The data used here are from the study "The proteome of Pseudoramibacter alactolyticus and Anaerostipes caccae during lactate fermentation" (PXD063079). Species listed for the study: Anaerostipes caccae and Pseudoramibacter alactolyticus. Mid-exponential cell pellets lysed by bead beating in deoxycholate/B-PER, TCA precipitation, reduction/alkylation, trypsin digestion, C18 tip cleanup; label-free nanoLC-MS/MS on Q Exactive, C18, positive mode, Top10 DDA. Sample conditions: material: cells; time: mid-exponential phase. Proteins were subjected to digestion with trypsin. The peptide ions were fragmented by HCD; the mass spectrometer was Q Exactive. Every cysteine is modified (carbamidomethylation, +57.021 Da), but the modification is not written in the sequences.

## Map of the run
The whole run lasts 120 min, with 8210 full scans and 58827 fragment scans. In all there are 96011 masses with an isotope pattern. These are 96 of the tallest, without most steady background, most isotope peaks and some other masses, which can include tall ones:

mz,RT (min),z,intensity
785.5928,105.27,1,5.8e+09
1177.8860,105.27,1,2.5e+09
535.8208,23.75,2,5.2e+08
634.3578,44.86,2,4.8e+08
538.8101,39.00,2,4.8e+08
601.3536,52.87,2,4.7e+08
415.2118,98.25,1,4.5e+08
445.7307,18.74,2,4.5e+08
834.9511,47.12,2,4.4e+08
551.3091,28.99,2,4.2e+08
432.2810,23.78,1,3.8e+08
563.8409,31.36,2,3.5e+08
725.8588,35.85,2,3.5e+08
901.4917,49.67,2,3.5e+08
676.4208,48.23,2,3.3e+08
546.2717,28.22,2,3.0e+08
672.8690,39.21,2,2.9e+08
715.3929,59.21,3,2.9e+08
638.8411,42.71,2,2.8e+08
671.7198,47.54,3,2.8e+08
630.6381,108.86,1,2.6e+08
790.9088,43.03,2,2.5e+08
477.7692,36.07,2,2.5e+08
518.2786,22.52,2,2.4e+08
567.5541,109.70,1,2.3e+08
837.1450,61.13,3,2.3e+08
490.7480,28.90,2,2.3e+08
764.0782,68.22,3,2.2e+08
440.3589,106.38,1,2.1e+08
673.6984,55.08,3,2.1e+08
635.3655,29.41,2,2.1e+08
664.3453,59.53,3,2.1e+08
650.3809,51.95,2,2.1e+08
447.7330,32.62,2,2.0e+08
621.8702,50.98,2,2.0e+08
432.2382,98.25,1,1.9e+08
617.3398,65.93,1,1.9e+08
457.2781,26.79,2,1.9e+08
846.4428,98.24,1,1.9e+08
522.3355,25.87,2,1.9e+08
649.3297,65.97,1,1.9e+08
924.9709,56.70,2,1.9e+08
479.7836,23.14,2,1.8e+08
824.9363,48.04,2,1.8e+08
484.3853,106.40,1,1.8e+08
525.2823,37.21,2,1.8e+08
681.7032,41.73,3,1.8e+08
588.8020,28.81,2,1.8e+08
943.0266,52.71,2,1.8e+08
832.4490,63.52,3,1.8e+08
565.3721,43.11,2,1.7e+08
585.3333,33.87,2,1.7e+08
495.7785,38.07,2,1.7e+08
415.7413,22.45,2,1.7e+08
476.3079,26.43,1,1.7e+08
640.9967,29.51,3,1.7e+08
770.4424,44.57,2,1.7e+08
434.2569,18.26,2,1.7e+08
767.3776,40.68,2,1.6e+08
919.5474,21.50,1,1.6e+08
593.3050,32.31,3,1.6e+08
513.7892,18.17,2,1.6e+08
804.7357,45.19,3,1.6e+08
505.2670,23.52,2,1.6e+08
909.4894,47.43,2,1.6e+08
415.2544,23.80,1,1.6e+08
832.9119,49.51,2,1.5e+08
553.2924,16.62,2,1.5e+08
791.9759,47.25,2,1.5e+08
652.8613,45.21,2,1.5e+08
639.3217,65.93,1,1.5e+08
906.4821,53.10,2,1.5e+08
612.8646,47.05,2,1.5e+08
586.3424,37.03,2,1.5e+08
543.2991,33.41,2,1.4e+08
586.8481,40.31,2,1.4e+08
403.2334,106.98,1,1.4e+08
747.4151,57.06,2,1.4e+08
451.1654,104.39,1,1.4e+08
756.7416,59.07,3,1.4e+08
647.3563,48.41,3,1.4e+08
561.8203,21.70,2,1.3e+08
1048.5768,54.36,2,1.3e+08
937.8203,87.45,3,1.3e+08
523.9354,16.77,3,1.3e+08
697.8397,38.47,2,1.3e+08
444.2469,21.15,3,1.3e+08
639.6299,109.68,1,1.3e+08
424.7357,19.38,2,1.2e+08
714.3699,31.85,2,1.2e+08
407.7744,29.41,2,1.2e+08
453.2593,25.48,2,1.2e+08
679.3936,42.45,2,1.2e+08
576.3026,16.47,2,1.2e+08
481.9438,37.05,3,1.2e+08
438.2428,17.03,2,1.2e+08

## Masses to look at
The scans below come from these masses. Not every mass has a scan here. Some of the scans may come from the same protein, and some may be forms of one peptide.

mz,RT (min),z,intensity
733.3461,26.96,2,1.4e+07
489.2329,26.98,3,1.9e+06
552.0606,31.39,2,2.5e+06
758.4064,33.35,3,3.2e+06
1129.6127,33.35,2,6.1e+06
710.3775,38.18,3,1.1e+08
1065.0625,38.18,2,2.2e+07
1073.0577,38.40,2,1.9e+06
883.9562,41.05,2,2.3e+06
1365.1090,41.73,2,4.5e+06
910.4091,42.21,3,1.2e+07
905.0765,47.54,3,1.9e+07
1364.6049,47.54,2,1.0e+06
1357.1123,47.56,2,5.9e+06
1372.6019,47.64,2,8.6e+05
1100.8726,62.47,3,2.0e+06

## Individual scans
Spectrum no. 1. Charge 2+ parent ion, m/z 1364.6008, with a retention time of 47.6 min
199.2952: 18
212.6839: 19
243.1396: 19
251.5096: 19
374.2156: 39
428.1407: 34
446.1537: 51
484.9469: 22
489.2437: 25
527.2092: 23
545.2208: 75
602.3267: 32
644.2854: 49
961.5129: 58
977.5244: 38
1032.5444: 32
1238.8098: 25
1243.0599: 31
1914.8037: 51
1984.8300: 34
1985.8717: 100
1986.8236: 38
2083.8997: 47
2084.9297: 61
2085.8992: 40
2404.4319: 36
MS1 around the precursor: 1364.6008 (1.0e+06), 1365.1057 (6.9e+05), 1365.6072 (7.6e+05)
Fragment ions:
374.22: y3
428.14: b5-H2O
446.15: b5
489.24: y4
527.21: b6-H2O
545.22: b6
602.33: y5
644.29: b7
961.51: y8
1032.54: y9
1914.80: y17
1985.87: y18
2084.93: y19
Top candidate: SGDADVVVAGGCENM(+15.99)SMAPYVLDQAR
Assignment confidence: 0.55
Also possible: SGDADVVVAGGCENMSM(+15.99)APYVLDQAR (0.35)
Source protein: Acetyl-CoA acetyltransferase (ANACAC_00256, B0M9N4, Anaerostipes caccae)

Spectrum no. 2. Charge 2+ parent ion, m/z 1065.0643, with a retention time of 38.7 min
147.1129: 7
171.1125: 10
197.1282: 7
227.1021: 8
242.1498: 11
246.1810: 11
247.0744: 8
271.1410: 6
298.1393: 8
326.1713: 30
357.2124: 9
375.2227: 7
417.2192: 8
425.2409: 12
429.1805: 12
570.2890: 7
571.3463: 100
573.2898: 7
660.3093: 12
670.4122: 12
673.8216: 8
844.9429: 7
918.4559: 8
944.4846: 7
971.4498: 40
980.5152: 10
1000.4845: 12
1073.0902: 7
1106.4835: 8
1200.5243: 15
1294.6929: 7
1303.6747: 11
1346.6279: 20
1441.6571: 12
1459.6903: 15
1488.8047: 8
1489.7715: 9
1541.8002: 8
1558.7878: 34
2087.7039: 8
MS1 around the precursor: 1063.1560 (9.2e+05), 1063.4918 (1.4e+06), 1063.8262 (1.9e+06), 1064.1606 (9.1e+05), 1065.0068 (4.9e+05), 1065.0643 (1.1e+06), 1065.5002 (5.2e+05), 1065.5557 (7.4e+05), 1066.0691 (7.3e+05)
Fragment ions:
147.11: y1
171.11: b2
197.13: int. VP
242.15: b3
246.18: y2
271.14: int. AAQ
326.17: int. PVE
357.21: y3-H2O
375.22: y3
425.24: int. VPVE
570.29: b6
571.35: y5
670.41: y6
673.82: b13 2+
844.94: y15 2+
944.48: y17 2+
1303.67: y11
1346.63: b13
1459.69: b14
1488.80: y13
1541.80: y14-H2O
1558.79: b15
Top candidate: AVAAQEAGKFDEEIVPVEVK
Assignment confidence: 0.99
Also possible: none
Source protein: Acetyl-CoA acetyltransferase (ANACAC_00256, B0M9N4, Anaerostipes caccae)

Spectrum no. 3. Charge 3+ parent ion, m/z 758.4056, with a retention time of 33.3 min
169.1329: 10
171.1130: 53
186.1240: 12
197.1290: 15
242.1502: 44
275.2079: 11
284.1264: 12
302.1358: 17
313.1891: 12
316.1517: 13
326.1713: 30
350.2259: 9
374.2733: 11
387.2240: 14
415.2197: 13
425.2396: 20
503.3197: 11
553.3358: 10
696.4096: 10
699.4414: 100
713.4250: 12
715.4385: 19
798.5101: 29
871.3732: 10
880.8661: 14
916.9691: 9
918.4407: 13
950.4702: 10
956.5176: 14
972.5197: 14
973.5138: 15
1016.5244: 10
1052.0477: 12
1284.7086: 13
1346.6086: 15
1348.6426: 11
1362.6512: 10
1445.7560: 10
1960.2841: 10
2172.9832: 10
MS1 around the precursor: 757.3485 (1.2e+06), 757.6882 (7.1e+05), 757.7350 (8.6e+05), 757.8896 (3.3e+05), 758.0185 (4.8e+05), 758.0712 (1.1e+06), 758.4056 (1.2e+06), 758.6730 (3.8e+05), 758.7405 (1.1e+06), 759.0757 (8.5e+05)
Fragment ions: none made
Top candidate: not identified

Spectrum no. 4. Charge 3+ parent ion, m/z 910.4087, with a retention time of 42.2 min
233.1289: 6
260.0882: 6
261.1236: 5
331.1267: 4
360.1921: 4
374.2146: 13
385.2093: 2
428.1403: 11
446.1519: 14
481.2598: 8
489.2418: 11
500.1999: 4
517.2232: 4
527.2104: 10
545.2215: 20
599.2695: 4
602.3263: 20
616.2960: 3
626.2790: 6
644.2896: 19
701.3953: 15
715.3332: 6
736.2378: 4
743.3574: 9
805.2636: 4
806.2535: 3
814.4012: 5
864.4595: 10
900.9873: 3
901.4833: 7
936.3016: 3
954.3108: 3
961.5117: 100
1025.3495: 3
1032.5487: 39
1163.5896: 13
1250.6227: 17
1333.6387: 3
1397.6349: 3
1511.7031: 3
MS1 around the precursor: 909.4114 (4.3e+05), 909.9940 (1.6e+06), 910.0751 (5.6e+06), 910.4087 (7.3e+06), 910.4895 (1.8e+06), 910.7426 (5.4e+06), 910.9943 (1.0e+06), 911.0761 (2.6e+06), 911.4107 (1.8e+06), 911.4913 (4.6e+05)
Fragment ions:
233.13: int. PY-CO
260.09: b3
261.12: int. PY
331.13: b4
360.19: int. PYV
374.21: y3
385.21: int. ADVV
428.14: b5-H2O
446.15: b5
481.26: y8 2+
489.24: y4
517.22: a6
527.21: b6-H2O
545.22: b6
602.33: y5
616.30: a7
626.28: b7-H2O
644.29: b7
701.40: y6
743.36: b8
814.40: b9
864.46: y7
961.51: y8
1032.55: y9
1163.59: y10
1250.62: y11
1511.70: y13
Top candidate: SGDADVVVAGGCENM(+15.99)SMAPYVLDQAR picked at isotope +1
Assignment confidence: 0.99
Also possible: none
Source protein: Acetyl-CoA acetyltransferase (ANACAC_00256, B0M9N4, Anaerostipes caccae)

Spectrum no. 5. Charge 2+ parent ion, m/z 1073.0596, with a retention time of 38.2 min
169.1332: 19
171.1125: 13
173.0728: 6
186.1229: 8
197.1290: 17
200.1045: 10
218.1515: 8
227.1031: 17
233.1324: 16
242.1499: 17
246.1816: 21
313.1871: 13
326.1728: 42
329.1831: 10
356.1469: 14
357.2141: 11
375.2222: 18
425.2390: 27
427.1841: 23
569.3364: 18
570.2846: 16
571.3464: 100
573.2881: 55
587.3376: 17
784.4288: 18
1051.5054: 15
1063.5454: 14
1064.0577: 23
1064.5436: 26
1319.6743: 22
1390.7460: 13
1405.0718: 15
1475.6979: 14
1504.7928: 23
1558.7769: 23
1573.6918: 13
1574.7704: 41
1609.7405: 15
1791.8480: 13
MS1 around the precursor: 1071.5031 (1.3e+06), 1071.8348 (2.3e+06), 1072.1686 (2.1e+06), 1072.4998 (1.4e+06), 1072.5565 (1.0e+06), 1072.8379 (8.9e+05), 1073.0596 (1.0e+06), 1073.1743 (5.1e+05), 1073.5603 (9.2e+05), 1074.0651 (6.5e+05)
Fragment ions: none made
Top candidate: unidentified

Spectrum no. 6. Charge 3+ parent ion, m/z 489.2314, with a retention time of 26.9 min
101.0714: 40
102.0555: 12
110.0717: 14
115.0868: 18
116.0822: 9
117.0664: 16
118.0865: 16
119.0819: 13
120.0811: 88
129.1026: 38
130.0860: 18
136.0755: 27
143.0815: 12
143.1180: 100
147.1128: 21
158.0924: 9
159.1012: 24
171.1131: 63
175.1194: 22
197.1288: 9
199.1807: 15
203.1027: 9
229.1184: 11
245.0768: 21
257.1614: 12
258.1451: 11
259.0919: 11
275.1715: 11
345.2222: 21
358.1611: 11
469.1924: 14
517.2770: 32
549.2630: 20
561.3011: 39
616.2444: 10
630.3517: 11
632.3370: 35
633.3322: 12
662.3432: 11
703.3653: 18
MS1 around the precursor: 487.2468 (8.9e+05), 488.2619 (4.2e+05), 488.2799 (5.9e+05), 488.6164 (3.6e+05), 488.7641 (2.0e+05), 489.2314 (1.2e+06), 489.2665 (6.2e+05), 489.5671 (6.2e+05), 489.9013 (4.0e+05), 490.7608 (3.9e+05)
Fragment ions:
101.07: immonium Q
102.06: a1
120.08: immonium F
129.10: y1-H2O
130.09: y1-NH3
147.11: y1
257.16: y2-H2O
258.15: y2-NH3
259.09: b2
275.17: y2
358.16: int. ELD
469.19: b4-H2O
561.30: y5
616.24: b5
632.34: y6
703.37: y7
Top candidate: EELDEFAAASQQK
Assignment confidence: 0.99
Also possible: none
Source protein: Acetyl-CoA acetyltransferase (ANACAC_00256, B0M9N4, Anaerostipes caccae)

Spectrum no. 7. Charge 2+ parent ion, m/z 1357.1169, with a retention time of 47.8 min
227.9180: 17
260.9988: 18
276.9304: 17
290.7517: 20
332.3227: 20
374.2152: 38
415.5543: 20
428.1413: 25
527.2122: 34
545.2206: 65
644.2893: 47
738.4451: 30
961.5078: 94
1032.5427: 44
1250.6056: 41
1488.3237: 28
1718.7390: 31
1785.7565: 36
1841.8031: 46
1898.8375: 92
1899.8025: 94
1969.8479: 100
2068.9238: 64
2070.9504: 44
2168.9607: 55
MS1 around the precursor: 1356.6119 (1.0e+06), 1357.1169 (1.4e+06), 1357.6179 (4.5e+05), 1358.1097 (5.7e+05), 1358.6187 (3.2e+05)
Fragment ions:
374.22: y3
428.14: b5-H2O
527.21: b6-H2O
545.22: b6
644.29: b7
961.51: y8
1032.54: y9
1250.61: y11
1841.80: y16
1898.84: y17
1969.85: y18
2068.92: y19
Top candidate: SGDADVVVAGGCENMSMAPYVLDQAR picked at isotope +1
Assignment confidence: 0.90
Also possible: none
Source protein: Acetyl-CoA acetyltransferase (ANACAC_00256, B0M9N4, Anaerostipes caccae)

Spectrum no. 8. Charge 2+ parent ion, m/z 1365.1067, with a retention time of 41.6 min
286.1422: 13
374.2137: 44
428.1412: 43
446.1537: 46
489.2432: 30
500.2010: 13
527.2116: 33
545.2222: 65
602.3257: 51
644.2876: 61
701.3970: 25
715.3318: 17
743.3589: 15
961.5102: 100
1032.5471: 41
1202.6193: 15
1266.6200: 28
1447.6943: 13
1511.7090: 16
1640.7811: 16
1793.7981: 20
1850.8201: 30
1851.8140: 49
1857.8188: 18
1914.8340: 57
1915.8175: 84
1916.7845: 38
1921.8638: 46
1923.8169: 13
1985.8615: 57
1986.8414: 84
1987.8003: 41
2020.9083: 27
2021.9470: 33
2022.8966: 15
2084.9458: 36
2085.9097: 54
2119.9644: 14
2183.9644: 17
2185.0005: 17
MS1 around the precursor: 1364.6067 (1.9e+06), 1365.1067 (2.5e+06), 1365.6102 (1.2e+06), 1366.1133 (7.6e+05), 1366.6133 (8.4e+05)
Fragment ions:
286.14: int. ADV
374.21: y3
428.14: b5-H2O
446.15: b5
489.24: y4
527.21: b6-H2O
545.22: b6
602.33: y5
644.29: b7
701.40: y6
743.36: b8
961.51: y8
1032.55: y9
1202.62: y11-CH4SO
1266.62: y11
1511.71: y13
1793.80: y16-CH4SO
1850.82: y17-CH4SO
1851.81: y17-CH4SO 13C
1857.82: y16
1914.83: y17
1921.86: y18-CH4SO
1985.86: y18
2084.95: y19
2183.96: y20
Top candidate: SGDADVVVAGGCENMSM(+15.99)APYVLDQAR picked at isotope +1
Assignment confidence: 0.95
Also possible: none
Source protein: Acetyl-CoA acetyltransferase (ANACAC_00256, B0M9N4, Anaerostipes caccae)

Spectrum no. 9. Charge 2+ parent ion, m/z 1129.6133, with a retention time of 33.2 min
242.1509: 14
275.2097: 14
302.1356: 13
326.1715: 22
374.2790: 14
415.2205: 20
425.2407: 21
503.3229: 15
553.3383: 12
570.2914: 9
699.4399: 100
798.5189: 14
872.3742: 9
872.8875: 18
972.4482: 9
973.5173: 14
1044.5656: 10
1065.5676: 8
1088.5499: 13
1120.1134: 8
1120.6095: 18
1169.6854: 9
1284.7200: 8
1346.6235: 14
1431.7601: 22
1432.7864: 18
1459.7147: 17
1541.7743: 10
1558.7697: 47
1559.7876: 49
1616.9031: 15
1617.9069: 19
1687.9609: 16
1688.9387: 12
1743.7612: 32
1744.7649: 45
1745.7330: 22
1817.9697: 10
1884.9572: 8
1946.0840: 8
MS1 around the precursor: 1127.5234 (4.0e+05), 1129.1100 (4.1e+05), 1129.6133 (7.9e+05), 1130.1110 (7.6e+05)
Fragment ions:
242.15: b3
275.21: y2
326.17: int. PVE
374.28: y3
425.24: int. VPVE
503.32: y4
553.34: int. PVEVK
570.29: b6
699.44: y6
798.52: y7
973.52: b10
1088.55: b11
1120.11: parent-H2O 2+
1120.61: parent-NH3 2+
1169.69: y10
1284.72: y11
1346.62: b13
1459.71: b14
1541.77: b15-NH3
1558.77: b15
1616.90: y14
1617.91: y14 13C
1687.96: y15
Top candidate: AVAAQEAGKFDEEIVPVEVKK picked at isotope +1
Assignment confidence: 0.99
Also possible: none
Source protein: Acetyl-CoA acetyltransferase (ANACAC_00256, B0M9N4, Anaerostipes caccae)

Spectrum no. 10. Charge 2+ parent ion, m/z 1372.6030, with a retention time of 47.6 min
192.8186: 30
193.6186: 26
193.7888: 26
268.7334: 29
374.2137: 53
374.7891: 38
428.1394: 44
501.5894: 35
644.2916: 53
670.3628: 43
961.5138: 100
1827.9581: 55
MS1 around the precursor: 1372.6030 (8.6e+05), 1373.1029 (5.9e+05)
Fragment ions:
374.21: y3
428.14: b5-H2O
644.29: b7
961.51: y8
Top candidate: SGDADVVVAGGCENM(+15.99)SM(+15.99)APYVLDQAR
Assignment confidence: 0.60
Also possible: other (0.40)
Source protein: Acetyl-CoA acetyltransferase (ANACAC_00256, B0M9N4, Anaerostipes caccae), if the peptide is right

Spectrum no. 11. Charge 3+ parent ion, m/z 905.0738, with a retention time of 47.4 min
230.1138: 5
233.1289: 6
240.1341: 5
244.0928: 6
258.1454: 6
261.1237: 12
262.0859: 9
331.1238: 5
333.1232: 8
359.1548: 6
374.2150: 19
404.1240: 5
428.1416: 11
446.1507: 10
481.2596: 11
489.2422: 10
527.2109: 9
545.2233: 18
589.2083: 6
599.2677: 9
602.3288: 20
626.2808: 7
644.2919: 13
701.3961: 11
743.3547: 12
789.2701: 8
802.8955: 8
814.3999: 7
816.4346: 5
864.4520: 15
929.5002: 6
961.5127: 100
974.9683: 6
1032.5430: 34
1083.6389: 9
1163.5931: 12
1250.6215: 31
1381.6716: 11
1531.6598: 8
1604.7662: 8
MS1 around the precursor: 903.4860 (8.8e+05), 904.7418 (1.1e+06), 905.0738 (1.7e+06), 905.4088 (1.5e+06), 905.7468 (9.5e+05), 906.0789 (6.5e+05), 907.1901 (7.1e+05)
Fragment ions:
233.13: int. PY-CO
244.09: int. EN
261.12: int. PY
331.12: b4
333.12: int. NMS
374.22: y3
404.12: int. CEN
428.14: b5-H2O
446.15: b5
481.26: y8 2+
489.24: y4
527.21: b6-H2O
545.22: b6
602.33: y5
626.28: b7-H2O
644.29: b7
701.40: y6
743.35: b8
814.40: b9
864.45: y7
961.51: y8
1032.54: y9
1163.59: y10
1250.62: y11
1381.67: y12
Top candidate: SGDADVVVAGGCENMSMAPYVLDQAR picked at isotope +1
Assignment confidence: 0.75
Also possible: SGDADVVVAGGCEN(+0.98)MSMAPYVLDQAR (0.20)
Source protein: Acetyl-CoA acetyltransferase (ANACAC_00256, B0M9N4, Anaerostipes caccae)

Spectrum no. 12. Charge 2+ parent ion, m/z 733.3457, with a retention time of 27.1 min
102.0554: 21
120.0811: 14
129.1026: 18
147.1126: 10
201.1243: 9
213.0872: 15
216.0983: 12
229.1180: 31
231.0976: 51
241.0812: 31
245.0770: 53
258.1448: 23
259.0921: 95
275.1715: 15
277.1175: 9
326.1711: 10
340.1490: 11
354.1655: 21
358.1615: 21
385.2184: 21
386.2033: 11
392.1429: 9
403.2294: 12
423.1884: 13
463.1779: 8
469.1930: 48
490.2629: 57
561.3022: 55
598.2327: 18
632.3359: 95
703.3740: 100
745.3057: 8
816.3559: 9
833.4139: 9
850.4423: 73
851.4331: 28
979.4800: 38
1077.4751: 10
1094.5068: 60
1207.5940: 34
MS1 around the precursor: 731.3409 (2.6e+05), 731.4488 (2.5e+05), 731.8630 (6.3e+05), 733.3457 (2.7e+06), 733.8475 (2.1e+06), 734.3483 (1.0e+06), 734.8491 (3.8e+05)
The same neutral mass as scan 6, at another charge and at about the same time. The peaks in common include scan 6's b2, y1, y2, y5, y6 and y7.
Fragment ions:
102.06: a1
120.08: immonium F
129.10: y1-H2O
147.11: y1
201.12: int. LD-CO
216.10: int. SQ
229.12: int. LD
231.10: a2
241.08: b2-H2O
245.08: int. DE
258.14: y2-NH3
259.09: b2
275.17: y2
277.12: int. EF
340.15: int. ELD-H2O
354.17: b3-H2O
358.16: int. ELD
385.22: y3-H2O
386.20: y3-NH3
392.14: int. DEF
403.23: y3
469.19: b4-H2O
490.26: y4
561.30: y5
598.23: b5-H2O
632.34: y6
703.37: y7
745.31: b6-H2O
833.41: y8-NH3
850.44: y8
979.48: y9
1077.48: y10-NH3
1094.51: y10
1207.59: y11
Top candidate: EELDEFAAASQQK
Assignment confidence: 0.99
Also possible: none
Source protein: Acetyl-CoA acetyltransferase (ANACAC_00256, B0M9N4, Anaerostipes caccae)

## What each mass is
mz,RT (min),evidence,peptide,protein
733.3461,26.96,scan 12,EELDEFAAASQQK,Acetyl-CoA acetyltransferase (B0M9N4)
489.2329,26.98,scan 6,EELDEFAAASQQK,Acetyl-CoA acetyltransferase (B0M9N4)
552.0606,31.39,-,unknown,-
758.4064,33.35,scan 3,unknown,-
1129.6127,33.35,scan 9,AVAAQEAGKFDEEIVPVEVKK picked at isotope +1,Acetyl-CoA acetyltransferase (B0M9N4)
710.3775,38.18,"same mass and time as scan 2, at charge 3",AVAAQEAGKFDEEIVPVEVK,Acetyl-CoA acetyltransferase (B0M9N4)
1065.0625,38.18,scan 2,AVAAQEAGKFDEEIVPVEVK,Acetyl-CoA acetyltransferase (B0M9N4)
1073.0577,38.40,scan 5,unknown,-
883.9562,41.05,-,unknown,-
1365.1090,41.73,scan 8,SGDADVVVAGGCENMSM(+15.99)APYVLDQAR picked at isotope +1,Acetyl-CoA acetyltransferase (B0M9N4)
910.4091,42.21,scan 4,SGDADVVVAGGCENM(+15.99)SMAPYVLDQAR picked at isotope +1,Acetyl-CoA acetyltransferase (B0M9N4)
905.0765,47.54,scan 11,SGDADVVVAGGCENMSMAPYVLDQAR picked at isotope +1 (uncertain),Acetyl-CoA acetyltransferase (B0M9N4)
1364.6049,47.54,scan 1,SGDADVVVAGGCENM(+15.99)SMAPYVLDQAR (site uncertain),Acetyl-CoA acetyltransferase (B0M9N4)
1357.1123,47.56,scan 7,SGDADVVVAGGCENMSMAPYVLDQAR picked at isotope +1,Acetyl-CoA acetyltransferase (B0M9N4)
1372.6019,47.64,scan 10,SGDADVVVAGGCENM(+15.99)SM(+15.99)APYVLDQAR (uncertain),"Acetyl-CoA acetyltransferase (B0M9N4), if the peptide is right"
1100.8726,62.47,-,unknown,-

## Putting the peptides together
- Scans 1, 2, 4, 6, 7, 8, 9, 11 and 12: 4 peptides of Acetyl-CoA acetyltransferase (ANACAC_00256, B0M9N4, Anaerostipes caccae). These scans cover residues 105-130 and 174-207 of its 393 residues. Scan 10 may belong here too.